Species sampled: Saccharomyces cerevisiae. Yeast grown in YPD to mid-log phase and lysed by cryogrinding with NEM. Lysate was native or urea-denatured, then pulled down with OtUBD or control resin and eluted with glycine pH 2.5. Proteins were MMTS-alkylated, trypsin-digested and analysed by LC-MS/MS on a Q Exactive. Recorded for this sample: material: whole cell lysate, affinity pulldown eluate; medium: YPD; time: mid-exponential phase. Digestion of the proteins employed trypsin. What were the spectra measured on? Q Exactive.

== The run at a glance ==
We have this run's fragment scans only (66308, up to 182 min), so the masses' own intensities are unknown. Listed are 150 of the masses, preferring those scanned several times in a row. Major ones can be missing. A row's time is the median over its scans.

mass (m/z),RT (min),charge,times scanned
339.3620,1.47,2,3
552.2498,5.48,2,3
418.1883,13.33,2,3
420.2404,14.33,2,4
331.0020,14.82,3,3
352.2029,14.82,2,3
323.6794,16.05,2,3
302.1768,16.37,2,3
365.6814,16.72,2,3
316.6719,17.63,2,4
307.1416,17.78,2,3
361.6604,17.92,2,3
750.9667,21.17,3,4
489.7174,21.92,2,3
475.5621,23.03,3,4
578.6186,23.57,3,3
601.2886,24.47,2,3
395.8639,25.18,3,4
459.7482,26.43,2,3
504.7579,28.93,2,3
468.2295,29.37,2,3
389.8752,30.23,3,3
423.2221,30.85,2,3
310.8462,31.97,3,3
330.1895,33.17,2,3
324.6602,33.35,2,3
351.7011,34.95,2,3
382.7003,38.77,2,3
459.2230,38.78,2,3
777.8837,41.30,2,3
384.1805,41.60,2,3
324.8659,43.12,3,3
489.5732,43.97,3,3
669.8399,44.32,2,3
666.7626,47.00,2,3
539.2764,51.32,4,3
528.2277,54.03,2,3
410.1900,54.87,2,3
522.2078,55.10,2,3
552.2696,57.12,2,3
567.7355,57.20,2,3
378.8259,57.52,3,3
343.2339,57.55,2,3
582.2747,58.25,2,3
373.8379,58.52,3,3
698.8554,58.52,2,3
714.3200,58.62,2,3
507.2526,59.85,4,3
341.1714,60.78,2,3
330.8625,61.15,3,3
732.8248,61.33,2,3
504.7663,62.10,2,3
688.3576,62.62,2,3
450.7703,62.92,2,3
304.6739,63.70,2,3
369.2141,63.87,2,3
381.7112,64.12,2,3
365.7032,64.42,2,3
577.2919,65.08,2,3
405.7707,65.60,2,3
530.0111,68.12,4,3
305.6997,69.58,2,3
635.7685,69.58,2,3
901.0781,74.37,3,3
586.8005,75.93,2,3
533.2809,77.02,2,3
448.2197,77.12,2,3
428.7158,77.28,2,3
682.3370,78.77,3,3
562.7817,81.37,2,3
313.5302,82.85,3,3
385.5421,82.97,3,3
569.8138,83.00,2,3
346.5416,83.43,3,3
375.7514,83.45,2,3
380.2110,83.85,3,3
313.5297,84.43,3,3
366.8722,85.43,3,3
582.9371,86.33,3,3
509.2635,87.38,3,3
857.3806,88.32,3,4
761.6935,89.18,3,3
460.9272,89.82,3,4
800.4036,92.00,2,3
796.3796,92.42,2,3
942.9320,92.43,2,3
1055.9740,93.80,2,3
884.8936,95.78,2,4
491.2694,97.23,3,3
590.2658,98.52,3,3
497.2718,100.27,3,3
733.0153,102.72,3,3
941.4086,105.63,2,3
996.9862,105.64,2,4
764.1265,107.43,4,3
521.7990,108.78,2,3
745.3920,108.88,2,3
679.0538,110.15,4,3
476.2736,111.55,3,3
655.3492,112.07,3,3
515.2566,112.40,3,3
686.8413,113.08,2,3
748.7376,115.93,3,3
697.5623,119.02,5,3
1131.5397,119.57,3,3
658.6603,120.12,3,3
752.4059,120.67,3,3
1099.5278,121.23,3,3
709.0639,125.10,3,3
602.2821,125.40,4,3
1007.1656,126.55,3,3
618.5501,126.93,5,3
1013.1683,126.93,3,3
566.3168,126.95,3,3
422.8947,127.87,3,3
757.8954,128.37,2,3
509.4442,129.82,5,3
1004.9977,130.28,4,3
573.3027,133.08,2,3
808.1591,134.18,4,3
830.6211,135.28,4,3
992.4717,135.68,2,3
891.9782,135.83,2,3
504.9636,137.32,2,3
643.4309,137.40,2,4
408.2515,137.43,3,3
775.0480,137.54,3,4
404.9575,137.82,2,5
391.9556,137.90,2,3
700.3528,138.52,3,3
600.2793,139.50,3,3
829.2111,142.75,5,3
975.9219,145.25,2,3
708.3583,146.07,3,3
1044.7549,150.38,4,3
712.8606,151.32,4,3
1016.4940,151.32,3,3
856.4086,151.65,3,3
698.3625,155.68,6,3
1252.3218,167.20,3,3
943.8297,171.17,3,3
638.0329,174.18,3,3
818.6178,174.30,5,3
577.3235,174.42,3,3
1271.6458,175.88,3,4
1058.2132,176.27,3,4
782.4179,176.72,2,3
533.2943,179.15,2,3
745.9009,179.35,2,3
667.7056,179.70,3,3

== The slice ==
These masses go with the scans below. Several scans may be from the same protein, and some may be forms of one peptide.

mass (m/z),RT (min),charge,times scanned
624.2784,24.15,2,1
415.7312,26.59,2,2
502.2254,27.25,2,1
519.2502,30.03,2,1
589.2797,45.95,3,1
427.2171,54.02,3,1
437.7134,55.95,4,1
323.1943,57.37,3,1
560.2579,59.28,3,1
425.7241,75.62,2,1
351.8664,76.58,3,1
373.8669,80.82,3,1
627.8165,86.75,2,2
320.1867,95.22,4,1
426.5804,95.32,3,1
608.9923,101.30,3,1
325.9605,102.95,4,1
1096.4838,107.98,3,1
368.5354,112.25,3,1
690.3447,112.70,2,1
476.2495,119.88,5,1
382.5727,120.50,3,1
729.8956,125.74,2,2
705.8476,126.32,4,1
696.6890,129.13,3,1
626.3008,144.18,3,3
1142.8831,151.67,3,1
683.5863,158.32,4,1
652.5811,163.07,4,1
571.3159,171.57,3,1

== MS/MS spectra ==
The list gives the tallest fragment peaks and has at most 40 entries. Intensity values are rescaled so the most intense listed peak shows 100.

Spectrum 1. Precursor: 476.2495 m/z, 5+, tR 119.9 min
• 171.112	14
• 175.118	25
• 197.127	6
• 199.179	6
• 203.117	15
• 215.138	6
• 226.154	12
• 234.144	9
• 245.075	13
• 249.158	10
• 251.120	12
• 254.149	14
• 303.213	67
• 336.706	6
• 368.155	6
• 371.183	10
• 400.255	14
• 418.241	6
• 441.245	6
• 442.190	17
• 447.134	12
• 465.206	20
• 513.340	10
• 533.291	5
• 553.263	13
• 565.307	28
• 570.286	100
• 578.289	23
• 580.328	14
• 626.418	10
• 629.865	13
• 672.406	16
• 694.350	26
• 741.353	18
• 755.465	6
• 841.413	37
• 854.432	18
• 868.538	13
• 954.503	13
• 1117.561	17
Suggested sequence: KPTNEIPTEHIYLFEFDKR, 0.99
Fragment assignments:
ion	m/z
b5	570.286
y2	303.213
y6	841.413
y4	565.307
y5	694.350
y1	175.118
internal PTEHI	578.289
internal PTEH	465.206
internal PTEHIY	741.353
y8	1117.561
internal PTNE	442.190
y7	954.503
b5-NH3	553.263
b2	226.154
b4	441.245
internal TEH	368.155
y3	418.241

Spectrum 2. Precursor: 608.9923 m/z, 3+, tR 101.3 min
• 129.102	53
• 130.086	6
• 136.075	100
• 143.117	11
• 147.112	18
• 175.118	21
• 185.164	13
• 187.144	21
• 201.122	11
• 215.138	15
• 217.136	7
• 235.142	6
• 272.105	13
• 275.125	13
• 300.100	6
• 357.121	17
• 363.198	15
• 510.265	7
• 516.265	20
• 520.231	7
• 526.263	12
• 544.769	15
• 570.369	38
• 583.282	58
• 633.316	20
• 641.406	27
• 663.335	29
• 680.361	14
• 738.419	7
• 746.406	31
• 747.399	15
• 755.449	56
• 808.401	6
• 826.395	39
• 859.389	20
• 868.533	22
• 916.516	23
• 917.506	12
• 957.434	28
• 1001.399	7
Suggested sequence: HHQLFYMLNAGIRPK, 0.99
Fragment assignments:
ion	m/z
imm. Y	136.075
y7	755.449
y1-H2O	129.102
b6	826.395
y5	570.369
b5	663.335
b7	957.434
y6	641.406
y8	868.533
b4	516.265
y1	147.112
b2	275.125
y7-NH3	738.419
y1-NH3	130.086

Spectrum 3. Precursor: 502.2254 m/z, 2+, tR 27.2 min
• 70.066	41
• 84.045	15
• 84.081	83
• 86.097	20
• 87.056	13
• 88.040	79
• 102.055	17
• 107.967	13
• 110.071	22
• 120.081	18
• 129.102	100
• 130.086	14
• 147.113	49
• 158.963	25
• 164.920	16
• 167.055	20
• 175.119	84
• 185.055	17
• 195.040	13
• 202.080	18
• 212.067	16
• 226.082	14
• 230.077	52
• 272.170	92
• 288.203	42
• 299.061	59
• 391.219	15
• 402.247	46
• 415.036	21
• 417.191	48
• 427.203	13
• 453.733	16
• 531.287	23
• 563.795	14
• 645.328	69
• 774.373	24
Suggested sequence: DNENENLR, 0.99
Fragment assignments:
ion	m/z
y1	175.119
a1	88.040
y5	645.328
b2	230.077
y3	402.247
y2	288.203
y6	774.373
y4	531.287
imm. L/I	86.097
a2	202.080
imm. E	102.055
b2-H2O	212.067
imm. E-H2O	84.045
imm. N	87.056

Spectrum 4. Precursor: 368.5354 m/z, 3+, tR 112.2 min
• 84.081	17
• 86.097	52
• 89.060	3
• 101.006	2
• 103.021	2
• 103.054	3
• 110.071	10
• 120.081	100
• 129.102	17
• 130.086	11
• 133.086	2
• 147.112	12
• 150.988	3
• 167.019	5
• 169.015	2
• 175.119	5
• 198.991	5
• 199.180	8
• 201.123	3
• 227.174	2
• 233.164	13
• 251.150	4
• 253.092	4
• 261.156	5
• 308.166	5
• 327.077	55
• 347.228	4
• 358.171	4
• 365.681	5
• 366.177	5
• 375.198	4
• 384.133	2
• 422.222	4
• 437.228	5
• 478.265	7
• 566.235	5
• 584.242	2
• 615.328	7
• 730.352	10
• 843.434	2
Suggested sequence: FLLDHMSLK, 0.99
Fragment assignments:
ion	m/z
imm. F	120.081
imm. L/I	86.097
imm. K-NH3	84.081
y1-H2O	129.102
a2	233.164
y1	147.112
y1-NH3	130.086
imm. H	110.071
y6	730.352
internal LL-CO	199.180
y5	615.328
y4	478.265
internal LDH	366.177
y5++	308.166
y6++	365.681
b2	261.156
y7++	422.222
y3	347.228
internal DH	253.092
internal SL	201.123
internal LL	227.174
internal DHM	384.133
y7	843.434

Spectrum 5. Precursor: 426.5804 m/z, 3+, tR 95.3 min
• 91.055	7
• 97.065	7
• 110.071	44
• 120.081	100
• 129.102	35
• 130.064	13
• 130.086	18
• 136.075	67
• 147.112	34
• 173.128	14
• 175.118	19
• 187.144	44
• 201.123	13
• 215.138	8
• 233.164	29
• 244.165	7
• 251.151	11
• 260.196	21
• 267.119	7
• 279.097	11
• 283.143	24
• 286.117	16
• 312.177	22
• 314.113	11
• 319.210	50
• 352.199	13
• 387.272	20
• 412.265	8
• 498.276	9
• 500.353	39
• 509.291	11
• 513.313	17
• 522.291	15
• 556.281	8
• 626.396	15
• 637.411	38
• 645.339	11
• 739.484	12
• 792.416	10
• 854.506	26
Suggested sequence: IFYDLLTHKK, 0.99
Fragment assignments:
ion	m/z
imm. F	120.081
imm. Y	136.075
imm. H	110.071
internal LT-CO	187.144
y1-H2O	129.102
y1	147.112
a2	233.164
y7	854.506
y1-NH3	130.086
y4	513.313
y5	626.396
internal LTH	352.199
y6	739.484
y8++	509.291
internal YD	279.097
y3	412.265
internal LT	215.138

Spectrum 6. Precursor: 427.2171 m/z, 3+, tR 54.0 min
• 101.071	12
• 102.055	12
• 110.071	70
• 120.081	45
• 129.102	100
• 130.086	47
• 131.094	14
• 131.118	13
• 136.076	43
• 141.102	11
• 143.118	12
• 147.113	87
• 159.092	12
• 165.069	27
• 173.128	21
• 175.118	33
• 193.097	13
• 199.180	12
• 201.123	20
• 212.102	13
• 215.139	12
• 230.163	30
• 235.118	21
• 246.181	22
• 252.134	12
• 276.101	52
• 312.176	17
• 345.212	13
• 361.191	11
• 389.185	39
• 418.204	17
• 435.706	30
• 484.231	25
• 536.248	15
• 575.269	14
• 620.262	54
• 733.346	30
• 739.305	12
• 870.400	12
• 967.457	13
Suggested sequence: IQAPHISDNER, 0.99
Fragment assignments:
ion	m/z
imm. H	110.071
y5	620.262
y1	175.118
y7++	435.706
y6	733.346
y8++	484.231
y3	418.204
y10-NH3++	575.269
y8	967.457
imm. Q	101.071
y7	870.400
imm. E	102.055

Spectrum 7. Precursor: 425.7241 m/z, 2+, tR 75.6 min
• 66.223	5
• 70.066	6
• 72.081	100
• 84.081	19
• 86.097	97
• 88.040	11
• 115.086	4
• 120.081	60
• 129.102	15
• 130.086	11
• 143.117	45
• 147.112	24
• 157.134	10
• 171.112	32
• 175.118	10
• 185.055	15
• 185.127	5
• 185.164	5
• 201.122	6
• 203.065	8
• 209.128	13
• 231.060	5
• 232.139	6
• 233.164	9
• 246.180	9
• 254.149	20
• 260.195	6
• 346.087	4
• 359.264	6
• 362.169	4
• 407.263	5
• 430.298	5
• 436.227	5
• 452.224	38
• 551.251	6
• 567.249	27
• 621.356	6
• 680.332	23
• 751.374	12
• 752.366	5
Suggested sequence: no confident match

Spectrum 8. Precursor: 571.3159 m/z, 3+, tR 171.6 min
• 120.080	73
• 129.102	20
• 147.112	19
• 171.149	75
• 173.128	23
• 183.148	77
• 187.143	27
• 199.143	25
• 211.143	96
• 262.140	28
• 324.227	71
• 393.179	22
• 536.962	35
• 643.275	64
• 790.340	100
Suggested sequence: VVPLIISSIFSYMDK, 0.90
Fragment assignments:
ion	m/z
y6	790.340
internal PL	211.143
internal PL-CO	183.148
a2	171.149
imm. F	120.080
internal PLI	324.227
y5	643.275
y2	262.140
b2	199.143
y3	393.179
y1-H2O	129.102
y1	147.112

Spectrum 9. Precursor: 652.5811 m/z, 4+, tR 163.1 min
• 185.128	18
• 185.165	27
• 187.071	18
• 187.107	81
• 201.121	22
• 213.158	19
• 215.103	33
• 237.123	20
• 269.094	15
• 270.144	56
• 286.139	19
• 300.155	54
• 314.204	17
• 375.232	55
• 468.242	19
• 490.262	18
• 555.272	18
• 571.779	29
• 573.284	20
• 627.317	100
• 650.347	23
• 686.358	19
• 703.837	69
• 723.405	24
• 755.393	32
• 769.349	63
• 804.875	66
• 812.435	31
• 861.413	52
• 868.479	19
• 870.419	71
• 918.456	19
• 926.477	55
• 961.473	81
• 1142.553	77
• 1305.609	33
Suggested sequence: SSLADVLSILAMTYSENGKHDSLR, 0.99
Fragment assignments:
ion	m/z
y5	627.317
y17++	961.473
internal DV-CO	187.107
y10	1142.553
y12++	703.837
y14++	804.875
y13++	769.349
b3-H2O	270.144
y3	375.232
y8	926.477
internal LAD	300.155
y15++	861.413
y11	1305.609
internal DV	215.103
b8-H2O	755.393
y7	812.435
y10++	571.779
internal VL-CO	185.165
internal SL	201.121
y4-NH3++	237.123
b6	573.284
b9-H2O	868.479
internal ADV	286.139
internal VL	213.158
b6-H2O	555.272
internal AD	187.071
internal LA	185.128
y4	490.262
internal LSI	314.204

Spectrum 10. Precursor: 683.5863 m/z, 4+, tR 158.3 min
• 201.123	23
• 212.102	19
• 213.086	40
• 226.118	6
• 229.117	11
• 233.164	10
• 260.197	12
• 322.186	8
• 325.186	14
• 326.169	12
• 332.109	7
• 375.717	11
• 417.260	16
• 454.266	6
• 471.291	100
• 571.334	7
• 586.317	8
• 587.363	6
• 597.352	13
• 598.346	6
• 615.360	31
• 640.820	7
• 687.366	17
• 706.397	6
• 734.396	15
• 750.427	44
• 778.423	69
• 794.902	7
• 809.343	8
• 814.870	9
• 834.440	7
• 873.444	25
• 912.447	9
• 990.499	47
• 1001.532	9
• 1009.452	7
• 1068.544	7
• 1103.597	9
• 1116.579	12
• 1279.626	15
Suggested sequence: FLRPTYPDLC(mmts)SIYDKWTDPNLK, 0.99
Fragment assignments:
ion	m/z
y4	471.291
b6	778.423
b8	990.499
a6	750.427
internal PD	213.086
b5	615.360
y7	873.444
internal SI	201.123
internal PN	212.102
y6	687.366
b3	417.260
y10	1279.626
internal PNL	325.186
b5-H2O	597.352
y9	1116.579
y2	260.197
internal PDL	326.169
internal DL	229.117
a2	233.164
y8	1001.532
b9	1103.597
y13++	814.870
y5	586.317
a5	587.363
y4-NH3	454.266

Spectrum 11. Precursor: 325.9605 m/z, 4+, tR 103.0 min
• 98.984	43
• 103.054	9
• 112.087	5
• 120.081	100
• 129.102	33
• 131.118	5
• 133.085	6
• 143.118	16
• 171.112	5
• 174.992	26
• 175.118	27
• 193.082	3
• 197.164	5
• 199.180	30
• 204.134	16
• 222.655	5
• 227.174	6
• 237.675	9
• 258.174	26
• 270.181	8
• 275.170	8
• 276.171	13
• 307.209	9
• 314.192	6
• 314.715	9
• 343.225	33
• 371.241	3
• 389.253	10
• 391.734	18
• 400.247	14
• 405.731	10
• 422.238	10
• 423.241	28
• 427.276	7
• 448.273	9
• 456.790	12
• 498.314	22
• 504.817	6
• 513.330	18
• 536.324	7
Suggested sequence: FKLLNGLAIRR, 0.99
Fragment assignments:
ion	m/z
imm. F	120.081
y6++	343.225
internal LL-CO	199.180
y1	175.118
y4++	258.174
y4-NH3	498.314
y9++	513.330
y7-NH3++	391.734
internal GL-CO	143.118
y7++	400.247
b2	276.171
y8++	456.790
b3	389.253
y5++	314.715
y8-NH3++	448.273
y3-NH3	427.276
y9-NH3++	504.817
internal LL	227.174
y2-NH3	314.192
internal GL	171.112
imm. R-NH3	112.087
y3++	222.655
b3-H2O	371.241

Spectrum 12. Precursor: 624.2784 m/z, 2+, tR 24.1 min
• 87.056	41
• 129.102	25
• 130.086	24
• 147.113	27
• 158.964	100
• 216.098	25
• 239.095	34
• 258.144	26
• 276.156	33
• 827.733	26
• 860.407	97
Suggested sequence: GDNTGDQNAVEK, 0.90
Fragment assignments:
ion	m/z
y8	860.407
imm. N	87.056
y2	276.156
y1	147.113
y2-H2O	258.144
y1-H2O	129.102
internal NT	216.098
y1-NH3	130.086

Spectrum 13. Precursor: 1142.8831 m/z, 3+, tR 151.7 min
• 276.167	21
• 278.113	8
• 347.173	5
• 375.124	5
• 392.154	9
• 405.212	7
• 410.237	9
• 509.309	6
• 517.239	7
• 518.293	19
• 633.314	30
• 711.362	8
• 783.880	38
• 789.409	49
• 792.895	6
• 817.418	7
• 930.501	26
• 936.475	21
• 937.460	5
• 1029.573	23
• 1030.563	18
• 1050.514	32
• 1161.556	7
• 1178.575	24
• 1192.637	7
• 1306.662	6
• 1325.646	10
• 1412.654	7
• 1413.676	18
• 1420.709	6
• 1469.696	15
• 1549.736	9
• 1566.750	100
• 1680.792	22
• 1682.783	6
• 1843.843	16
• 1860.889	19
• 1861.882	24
Suggested sequence: TGSFKPQAIVYNNYYNPGSFQNFGVDLETR, 0.99
Fragment assignments:
ion	m/z
y14	1566.750
y7	789.409
y14++	783.880
y9	1050.514
y5	633.314
b9	930.501
y10	1178.575
b16 isotope	1861.882
b10	1029.573
y15	1680.792
y2	276.167
y8	936.475
y4	518.293
b16	1860.889
y16	1843.843
y13	1469.696
y11	1325.646
internal YNN	392.154
y14-NH3	1549.736
internal PQAI	410.237
internal YN	278.113
b8	817.418
y12	1412.654
y3	405.212
y10-NH3	1161.556
b11	1192.637
internal PGSFQ	517.239
b12	1306.662
b13	1420.709
internal PQAIV	509.309

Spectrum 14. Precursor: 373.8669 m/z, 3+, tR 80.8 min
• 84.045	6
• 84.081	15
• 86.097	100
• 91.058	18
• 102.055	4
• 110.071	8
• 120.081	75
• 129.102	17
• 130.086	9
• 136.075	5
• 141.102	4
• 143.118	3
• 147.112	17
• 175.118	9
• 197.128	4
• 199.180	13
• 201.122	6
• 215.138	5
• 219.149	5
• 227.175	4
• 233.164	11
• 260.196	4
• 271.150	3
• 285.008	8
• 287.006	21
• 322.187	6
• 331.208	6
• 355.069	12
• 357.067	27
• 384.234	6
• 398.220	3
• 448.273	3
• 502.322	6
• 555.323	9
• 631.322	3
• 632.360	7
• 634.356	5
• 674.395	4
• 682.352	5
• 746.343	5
Against scan 4, the neutral mass is about 15.99 Da heavier. Shared peaks include scan 4's y1. Moved by the same mass: that scan's y5 to 631.322, y6 to 746.343.
Suggested sequence: FLLDHM(ox)SLK, 0.99
Fragment assignments:
ion	m/z
imm. L/I	86.097
imm. F	120.081
y1	147.112
y1-H2O	129.102
imm. K-NH3	84.081
internal LL-CO	199.180
a2	233.164
y1-NH3	130.086
imm. H	110.071
internal SL	201.122
y6-CH4SO	682.352
y6	746.343
y2	260.196
internal LL	227.175
y5	631.322

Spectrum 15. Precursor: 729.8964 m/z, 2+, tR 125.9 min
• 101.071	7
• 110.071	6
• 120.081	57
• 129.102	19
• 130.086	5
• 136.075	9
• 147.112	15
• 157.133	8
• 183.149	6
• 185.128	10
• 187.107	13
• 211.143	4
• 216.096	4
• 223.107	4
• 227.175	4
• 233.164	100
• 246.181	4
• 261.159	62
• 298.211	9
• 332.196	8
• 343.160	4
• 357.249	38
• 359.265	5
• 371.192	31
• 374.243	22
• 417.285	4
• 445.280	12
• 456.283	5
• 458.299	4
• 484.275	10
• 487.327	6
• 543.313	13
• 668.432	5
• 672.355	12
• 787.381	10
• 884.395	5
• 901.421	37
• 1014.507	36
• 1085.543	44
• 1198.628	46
Suggested sequence: FILALNDEGEPIK, 0.99
Fragment assignments:
ion	m/z
a2	233.164
b2	261.159
imm. F	120.081
y11	1198.628
y10	1085.543
y3	357.249
y8	901.421
y9	1014.507
b3	374.243
y1-H2O	129.102
y1	147.112
y5	543.313
b4	445.280
y6	672.355
internal LA	185.128
y7	787.381
internal ILA	298.211
internal LA-CO	157.133
internal PI-CO	183.149
y1-NH3	130.086
y8-NH3	884.395
internal PI	211.143
a4	417.285
internal IL	227.175
internal LND	343.160

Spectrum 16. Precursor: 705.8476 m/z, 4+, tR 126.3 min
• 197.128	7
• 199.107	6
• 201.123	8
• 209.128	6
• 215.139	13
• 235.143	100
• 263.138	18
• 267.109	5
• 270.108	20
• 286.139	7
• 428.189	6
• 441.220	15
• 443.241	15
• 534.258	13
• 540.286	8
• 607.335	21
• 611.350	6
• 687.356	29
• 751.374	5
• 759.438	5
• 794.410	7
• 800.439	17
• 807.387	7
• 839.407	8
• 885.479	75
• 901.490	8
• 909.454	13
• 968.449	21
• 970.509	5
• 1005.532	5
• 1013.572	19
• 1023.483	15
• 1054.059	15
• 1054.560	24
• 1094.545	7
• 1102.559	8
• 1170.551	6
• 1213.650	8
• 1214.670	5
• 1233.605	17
Suggested sequence: YVGC(mmts)TGSPAGSHTIMWLKPTVNEVAR, 0.60
Fragment assignments:
ion	m/z
a2	235.143
y8	885.479
y19++ isotope	1054.560
b18++	968.449
y9	1013.572
b2	263.138
y19++	1054.059
y8++	443.241
internal TI	215.139
internal TV	201.123
internal TI-H2O	197.128
internal PT	199.107
y18++	1005.532

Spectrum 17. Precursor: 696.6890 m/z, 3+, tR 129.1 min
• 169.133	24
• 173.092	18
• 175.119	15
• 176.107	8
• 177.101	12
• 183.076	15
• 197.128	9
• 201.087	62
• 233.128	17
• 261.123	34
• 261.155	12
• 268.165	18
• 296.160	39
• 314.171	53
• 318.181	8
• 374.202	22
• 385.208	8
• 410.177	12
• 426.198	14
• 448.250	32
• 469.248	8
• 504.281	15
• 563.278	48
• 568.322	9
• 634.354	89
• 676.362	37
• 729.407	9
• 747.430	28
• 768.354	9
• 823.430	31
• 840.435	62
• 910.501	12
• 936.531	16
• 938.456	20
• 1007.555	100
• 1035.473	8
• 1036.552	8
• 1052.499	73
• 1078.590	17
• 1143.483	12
Suggested sequence: GFLIHSGQPVNDFIDTATR, 0.99
Fragment assignments:
ion	m/z
y9	1052.499
b8	840.435
y5	563.278
y6	676.362
y4	448.250
y7	823.430
y8	938.456
y1	175.119
internal PVND	426.198
internal HSGQ	410.177
a2	177.101
b5	568.322
b10	1036.552
y9-NH3	1035.473
b3	318.181
b9++	469.248

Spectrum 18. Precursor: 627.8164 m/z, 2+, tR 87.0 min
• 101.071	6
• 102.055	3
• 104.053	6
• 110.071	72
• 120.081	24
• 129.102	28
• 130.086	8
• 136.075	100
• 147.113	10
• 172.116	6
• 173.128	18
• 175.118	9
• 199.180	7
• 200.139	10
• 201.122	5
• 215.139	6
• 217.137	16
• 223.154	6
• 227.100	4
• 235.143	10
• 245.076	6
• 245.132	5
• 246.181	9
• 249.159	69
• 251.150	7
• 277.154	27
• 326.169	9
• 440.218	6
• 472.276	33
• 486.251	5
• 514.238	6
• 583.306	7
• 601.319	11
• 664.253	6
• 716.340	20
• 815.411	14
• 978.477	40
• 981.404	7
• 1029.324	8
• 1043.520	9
Suggested sequence: YLYVDEPEVK, 0.99
Fragment assignments:
ion	m/z
imm. Y	136.075
a2	249.159
y8	978.477
y4	472.276
y1-H2O	129.102
b2	277.154
y6	716.340
y7	815.411
y5	601.319
y1	147.113
y2	246.181
internal PEV	326.169
y1-NH3	130.086
y5-H2O	583.306
internal DE	245.076
b3	440.218
internal EP	227.100
imm. E	102.055

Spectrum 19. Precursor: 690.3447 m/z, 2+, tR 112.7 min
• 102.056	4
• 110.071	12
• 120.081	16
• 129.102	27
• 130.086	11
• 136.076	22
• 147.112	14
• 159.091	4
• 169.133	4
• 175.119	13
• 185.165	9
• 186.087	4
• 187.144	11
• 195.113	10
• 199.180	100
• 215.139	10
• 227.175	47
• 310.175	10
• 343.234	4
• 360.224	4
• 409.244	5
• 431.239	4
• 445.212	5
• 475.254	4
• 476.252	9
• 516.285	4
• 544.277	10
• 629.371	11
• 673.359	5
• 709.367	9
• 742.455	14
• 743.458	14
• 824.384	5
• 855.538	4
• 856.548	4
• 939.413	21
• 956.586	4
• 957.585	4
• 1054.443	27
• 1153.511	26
Suggested sequence: LIVDN(deam)DNWVYK, 0.99
Fragment assignments:
ion	m/z
a2	199.180
b2	227.175
y8	1054.443
y1-H2O	129.102
y9	1153.511
imm. Y	136.076
y7	939.413
y1	147.112
y1-NH3	130.086
y2	310.175
y5	709.367
y3	409.244
y6	824.384
imm. W	159.091

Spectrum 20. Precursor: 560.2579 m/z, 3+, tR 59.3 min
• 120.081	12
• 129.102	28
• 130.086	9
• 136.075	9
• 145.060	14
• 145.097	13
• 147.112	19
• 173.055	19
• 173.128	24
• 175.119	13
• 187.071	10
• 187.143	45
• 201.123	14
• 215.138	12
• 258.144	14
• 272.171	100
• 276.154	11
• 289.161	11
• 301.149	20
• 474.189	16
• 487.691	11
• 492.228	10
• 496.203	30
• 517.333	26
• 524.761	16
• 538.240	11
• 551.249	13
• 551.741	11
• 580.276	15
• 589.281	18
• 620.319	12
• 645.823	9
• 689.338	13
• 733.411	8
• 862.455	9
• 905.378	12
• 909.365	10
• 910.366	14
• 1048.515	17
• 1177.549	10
Suggested sequence: N(deam)GESLEGEEIKSEEK, 0.98
Fragment assignments:
ion	m/z
y1-H2O	129.102
y1	147.112
b2	173.055
y10++	589.281
y9	1048.515
y9++	524.761
y10-H2O++	580.276
a2	145.060
y2-H2O	258.144
y12++	689.338
y5	620.319
y2	276.154
y4	492.228
y10	1177.549
y1-NH3	130.086
y7	862.455
y11++	645.823
y6	733.411

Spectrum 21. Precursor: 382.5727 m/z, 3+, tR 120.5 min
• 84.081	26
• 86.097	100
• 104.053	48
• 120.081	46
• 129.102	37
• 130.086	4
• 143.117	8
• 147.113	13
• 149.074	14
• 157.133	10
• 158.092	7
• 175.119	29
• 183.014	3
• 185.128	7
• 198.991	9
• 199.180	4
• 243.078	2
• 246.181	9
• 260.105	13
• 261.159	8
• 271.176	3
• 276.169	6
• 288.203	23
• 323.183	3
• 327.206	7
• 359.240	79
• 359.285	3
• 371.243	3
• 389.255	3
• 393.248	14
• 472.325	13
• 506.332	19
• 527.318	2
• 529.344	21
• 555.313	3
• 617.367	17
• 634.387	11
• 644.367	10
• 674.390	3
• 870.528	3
Relative to scan 11, the neutral mass is about 155.12 Da lighter. The peaks in common include scan 11's b2, b3 and y1.
Suggested sequence: FKLLN(deam)GLAIR, 0.99
Fragment assignments:
ion	m/z
imm. L/I	86.097
y3	359.240
imm. F	120.081
y1	175.119
imm. K-NH3	84.081
y2	288.203
y5	529.344
b5	617.367
y4	472.325
y6	644.367
internal LA-CO	157.133
y1-NH3	158.092
internal LA	185.128
b2	276.169
y2-NH3	271.176
b3-H2O	371.243
b6	674.390
y8	870.528
b3	389.255

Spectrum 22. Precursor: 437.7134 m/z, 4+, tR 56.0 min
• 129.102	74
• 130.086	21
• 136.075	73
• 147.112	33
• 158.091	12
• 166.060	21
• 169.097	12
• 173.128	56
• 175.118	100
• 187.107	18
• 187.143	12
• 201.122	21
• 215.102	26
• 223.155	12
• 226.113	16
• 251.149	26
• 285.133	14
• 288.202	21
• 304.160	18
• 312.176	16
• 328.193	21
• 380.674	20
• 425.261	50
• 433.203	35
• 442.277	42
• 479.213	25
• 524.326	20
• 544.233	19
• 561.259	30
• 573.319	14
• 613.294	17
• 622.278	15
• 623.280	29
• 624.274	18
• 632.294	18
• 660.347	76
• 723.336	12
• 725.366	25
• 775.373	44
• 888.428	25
Suggested sequence: HFGHLMHYGNEHIR, 0.99
Fragment assignments:
ion	m/z
y1	175.118
imm. Y	136.075
y3	425.261
precursor-H2O++++	433.203
y6	725.366
b4	479.213
y7	888.428
y2	288.202
b2	285.133
b6	723.336
y1-NH3	158.091

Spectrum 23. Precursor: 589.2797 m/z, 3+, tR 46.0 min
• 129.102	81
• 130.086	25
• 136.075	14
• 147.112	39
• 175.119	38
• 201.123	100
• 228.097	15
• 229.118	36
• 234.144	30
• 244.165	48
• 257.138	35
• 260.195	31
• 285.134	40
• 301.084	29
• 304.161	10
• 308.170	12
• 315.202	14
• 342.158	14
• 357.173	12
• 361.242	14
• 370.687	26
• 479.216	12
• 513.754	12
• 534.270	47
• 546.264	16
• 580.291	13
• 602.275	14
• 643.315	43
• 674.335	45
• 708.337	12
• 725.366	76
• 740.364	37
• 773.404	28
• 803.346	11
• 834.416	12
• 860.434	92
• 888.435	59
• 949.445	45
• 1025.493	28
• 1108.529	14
Suggested sequence: HFGHLM(ox)HYGNEHIR via the M+2 peak, 0.99
Fragment assignments:
ion	m/z
y6	725.366
y7	888.435
y10++	643.315
b2	285.134
y1	175.119
y12++	740.364
a2	257.138
y8	1025.493
imm. Y	136.075
y9-CH4SO	1108.529
b3	342.158
y6-NH3	708.337
internal GHL	308.170
b4	479.216

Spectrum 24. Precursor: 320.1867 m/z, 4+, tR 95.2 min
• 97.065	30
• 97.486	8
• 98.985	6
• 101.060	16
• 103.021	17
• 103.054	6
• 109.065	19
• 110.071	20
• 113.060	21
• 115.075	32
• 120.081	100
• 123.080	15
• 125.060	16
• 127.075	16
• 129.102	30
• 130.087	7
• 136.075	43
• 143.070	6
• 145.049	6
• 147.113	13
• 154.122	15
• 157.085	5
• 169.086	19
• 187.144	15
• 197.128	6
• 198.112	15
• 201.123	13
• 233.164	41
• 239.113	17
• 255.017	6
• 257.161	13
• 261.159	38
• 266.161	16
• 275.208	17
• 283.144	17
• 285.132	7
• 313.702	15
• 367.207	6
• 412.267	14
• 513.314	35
The same neutral mass as scan 5, at another charge and at about the same time. Shared peaks include scan 5's y1, y3 and y4.
Suggested sequence: IFYDLLTHKK, 0.99
Fragment assignments:
ion	m/z
imm. F	120.081
imm. Y	136.075
a2	233.164
b2	261.159
y4	513.314
y1-H2O	129.102
imm. H	110.071
internal TH	239.113
y2	275.208
internal HK	266.161
y5++	313.702
y3	412.267
y1	147.113
y4++	257.161
y1-NH3	130.087
internal THK	367.207

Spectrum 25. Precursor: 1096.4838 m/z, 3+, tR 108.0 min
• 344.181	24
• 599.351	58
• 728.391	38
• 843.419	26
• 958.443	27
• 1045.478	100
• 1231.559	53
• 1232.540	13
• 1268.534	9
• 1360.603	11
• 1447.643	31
Suggested sequence: TLEPIPKEENAEEDDESEWSDDEPEVVR via the M+1 peak, 0.85 or TLEPIPKEEN(deam)AEEDDESEWSDDEPEVVR, 0.05
Fragment assignments for the leading candidate:
ion	m/z
y9	1045.478
y5	599.351
y10	1231.559
y6	728.391
y12	1447.643
y8	958.443
y7	843.419
b3	344.181
y11	1360.603

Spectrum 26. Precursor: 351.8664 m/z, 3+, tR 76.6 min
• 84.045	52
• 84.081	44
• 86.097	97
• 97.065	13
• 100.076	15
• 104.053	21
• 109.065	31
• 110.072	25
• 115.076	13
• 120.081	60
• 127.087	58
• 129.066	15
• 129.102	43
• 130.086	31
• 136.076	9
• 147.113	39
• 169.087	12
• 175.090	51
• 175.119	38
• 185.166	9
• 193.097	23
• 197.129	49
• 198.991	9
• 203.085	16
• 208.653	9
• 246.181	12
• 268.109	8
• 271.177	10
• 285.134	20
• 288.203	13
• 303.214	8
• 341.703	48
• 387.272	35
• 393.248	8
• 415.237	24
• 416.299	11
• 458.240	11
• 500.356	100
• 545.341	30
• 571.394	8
Suggested sequence: (pyro)-QIFHELKR, 0.99
Fragment assignments:
ion	m/z
imm. L/I	86.097
imm. F	120.081
a1	84.045
a2	197.129
y5++	341.703
imm. K-NH3	84.081
y1	175.119
y4	545.341
imm. H	110.072
y6++	415.237
y3	416.299
y3++	208.653
y2	303.214

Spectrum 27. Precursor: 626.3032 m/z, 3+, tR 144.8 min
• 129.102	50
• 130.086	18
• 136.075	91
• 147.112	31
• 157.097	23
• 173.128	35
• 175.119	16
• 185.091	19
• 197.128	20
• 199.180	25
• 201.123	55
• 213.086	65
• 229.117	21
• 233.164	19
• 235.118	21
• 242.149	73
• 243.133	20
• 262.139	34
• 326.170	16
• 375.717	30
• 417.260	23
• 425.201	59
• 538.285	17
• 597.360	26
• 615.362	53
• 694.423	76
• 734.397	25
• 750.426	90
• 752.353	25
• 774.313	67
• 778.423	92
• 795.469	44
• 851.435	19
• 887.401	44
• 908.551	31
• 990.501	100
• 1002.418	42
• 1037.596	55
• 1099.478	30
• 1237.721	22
Compared with scan 10, this peptide measures about 854.43 Da lighter. Shared peaks include scan 10's b3, b5, b6 and b8. Shifted by that mass: that scan's y10 to 425.201 (y3 here).
Suggested sequence: FLRPTYPDLC(mmts)SIYDK, 0.99
Fragment assignments:
ion	m/z
b8	990.501
b6	778.423
imm. Y	136.075
a6	750.426
y6	774.313
internal PD	213.086
y3	425.201
internal SI	201.123
b5	615.362
y1-H2O	129.102
y7	887.401
y8	1002.418
internal SI-CO	173.128
y2	262.139
y1	147.112
y9	1099.478
b3	417.260
internal DL	229.117
a2	233.164
internal PD-CO	185.091
y1-NH3	130.086
y4	538.285
internal PDL	326.170

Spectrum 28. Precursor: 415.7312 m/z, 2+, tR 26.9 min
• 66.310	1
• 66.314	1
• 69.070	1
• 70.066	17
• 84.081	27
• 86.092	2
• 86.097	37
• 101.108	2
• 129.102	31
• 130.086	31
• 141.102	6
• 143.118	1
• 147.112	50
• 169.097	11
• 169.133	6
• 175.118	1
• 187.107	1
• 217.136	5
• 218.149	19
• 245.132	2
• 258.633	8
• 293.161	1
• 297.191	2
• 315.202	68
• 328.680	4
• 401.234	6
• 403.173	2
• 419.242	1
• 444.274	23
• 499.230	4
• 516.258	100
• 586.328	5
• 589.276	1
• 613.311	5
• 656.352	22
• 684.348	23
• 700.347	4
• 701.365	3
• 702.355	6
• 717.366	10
Suggested sequence: IMRDPAK, 0.99
Fragment assignments:
ion	m/z
b4	516.258
y3	315.202
y1	147.112
imm. L/I	86.097
y1-NH3	130.086
y1-H2O	129.102
imm. K-NH3	84.081
b6	684.348
a6	656.352
y2	218.149
imm. P	70.066
internal PA	169.097
y6	717.366
b4++	258.633
internal PA-CO	141.102
b3	401.234
b5	613.311
a2	217.136
y5	586.328
b4-NH3	499.230
y6-NH3	700.347
internal MRD	403.173
y3-H2O	297.191
b2	245.132
imm. K	101.108

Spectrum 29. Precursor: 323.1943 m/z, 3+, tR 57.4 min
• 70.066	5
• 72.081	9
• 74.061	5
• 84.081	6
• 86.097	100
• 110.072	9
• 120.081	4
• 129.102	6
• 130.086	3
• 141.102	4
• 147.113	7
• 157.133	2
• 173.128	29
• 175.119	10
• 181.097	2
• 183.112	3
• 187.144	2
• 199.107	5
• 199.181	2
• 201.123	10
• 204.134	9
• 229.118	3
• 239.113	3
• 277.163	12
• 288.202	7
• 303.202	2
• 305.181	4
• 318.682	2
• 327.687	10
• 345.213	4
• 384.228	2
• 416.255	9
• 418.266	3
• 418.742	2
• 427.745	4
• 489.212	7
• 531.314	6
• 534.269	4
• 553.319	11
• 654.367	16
Suggested sequence: LSLTHQLR, 0.99
Fragment assignments:
ion	m/z
imm. L/I	86.097
a2	173.128
y5	654.367
y4++	277.163
y4	553.319
y5++	327.687
b2	201.123
y1	175.119
imm. H	110.072
y2	288.202
imm. T	74.061
y7++	427.745
b2-H2O	183.112
internal TH	239.113
y5-H2O++	318.682
y6++	384.228
y7-H2O++	418.742

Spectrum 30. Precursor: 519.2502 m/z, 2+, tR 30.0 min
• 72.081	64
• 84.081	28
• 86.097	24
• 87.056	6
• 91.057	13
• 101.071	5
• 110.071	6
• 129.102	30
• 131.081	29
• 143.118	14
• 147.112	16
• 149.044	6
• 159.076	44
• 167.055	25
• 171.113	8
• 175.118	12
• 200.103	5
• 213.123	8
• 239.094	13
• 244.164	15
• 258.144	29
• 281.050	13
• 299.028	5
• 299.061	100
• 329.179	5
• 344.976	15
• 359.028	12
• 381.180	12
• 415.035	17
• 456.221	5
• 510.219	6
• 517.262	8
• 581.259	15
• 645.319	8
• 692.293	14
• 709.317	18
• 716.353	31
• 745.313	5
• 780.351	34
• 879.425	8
Suggested sequence: SAVAQAESM(ox)K, 0.99
Fragment assignments:
ion	m/z
imm. V	72.081
b2	159.076
y7	780.351
y7-CH4SO	716.353
y1-H2O	129.102
a2	131.081
b3	258.144
imm. K-NH3	84.081
y6	709.317
y1	147.112
y5	581.259
internal AV-CO	143.118
y6-NH3	692.293
y3	381.180
y8	879.425
internal AV	171.113
y6-CH4SO	645.319
y5-CH4SO	517.262
y4	510.219
b4	329.179
internal AQ	200.103
imm. Q	101.071

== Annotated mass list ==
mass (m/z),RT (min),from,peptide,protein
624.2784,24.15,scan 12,GDNTGDQNAVEK,ABP140
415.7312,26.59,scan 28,IMRDPAK,RPS3
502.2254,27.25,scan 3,DNENENLR,ABP140
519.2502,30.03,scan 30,SAVAQAESM(ox)K,RPS3
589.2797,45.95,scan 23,HFGHLM(ox)HYGNEHIR via the M+2 peak,RPN1
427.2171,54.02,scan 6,IQAPHISDNER,RGD2
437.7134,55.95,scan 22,HFGHLMHYGNEHIR,RPN1
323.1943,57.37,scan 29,LSLTHQLR,RGD2
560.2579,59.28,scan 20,N(deam)GESLEGEEIKSEEK,RPN1
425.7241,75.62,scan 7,unknown,-
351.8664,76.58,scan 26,(pyro)-QIFHELKR,RGD2
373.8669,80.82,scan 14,FLLDHM(ox)SLK,RGD2
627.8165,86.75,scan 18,YLYVDEPEVK,RPN1
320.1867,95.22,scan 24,IFYDLLTHKK,RGD2
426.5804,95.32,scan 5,IFYDLLTHKK,RGD2
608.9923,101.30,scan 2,HHQLFYMLNAGIRPK,RPN1
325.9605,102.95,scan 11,FKLLNGLAIRR,RPS3
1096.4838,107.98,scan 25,TLEPIPKEENAEEDDESEWSDDEPEVVR via the M+1 peak,SSZ1
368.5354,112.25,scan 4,FLLDHMSLK,RGD2
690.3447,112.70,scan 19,LIVDN(deam)DNWVYK,RPN1
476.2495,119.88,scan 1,KPTNEIPTEHIYLFEFDKR,EFM5
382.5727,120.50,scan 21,FKLLN(deam)GLAIR,RPS3
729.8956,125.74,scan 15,FILALNDEGEPIK,RPN1
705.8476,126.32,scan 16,YVGC(mmts)TGSPAGSHTIMWLKPTVNEVAR (uncertain),"COX4, if the peptide is right"
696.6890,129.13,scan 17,GFLIHSGQPVNDFIDTATR,RPS3
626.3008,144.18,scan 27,FLRPTYPDLC(mmts)SIYDK,RPN1
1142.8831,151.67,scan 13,TGSFKPQAIVYNNYYNPGSFQNFGVDLETR,RGD2
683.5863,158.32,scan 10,FLRPTYPDLC(mmts)SIYDKWTDPNLK,RPN1
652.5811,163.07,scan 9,SSLADVLSILAMTYSENGKHDSLR,RPN1
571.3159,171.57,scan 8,VVPLIISSIFSYMDK,RGD2

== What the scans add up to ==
- Scans 2, 9, 10, 15, 18, 19, 20, 22, 23 and 27: 9 peptides of 26S proteasome regulatory subunit RPN1 (RPN1, P38764). These scans cover residues 91-136, 399-409, 439-448, 692-706, 760-773 and 897-924 of its 993 residues.
- Scans 3 and 12: 2 peptides of tRNA(Thr) (cytosine(32)-N(3))-methyltransferase (ABP140, Q08641). These scans cover residues 309-320 and 454-461 of its 628 residues.
- Scans 4, 5, 6, 8, 13, 14, 24, 26 and 29: 7 peptides of Rho-GTPase-activating protein RGD2 (RGD2, P43556). These scans cover residues 243-251, 342-352, 451-480, 487-501, 522-529 and 692-709 of its 714 residues.
- Scans 11, 17, 21, 28 and 30: 5 peptides of Small ribosomal subunit protein uS3 (RPS3, P05750). These scans cover residues 97-117, 155-173 and 188-194 of its 240 residues.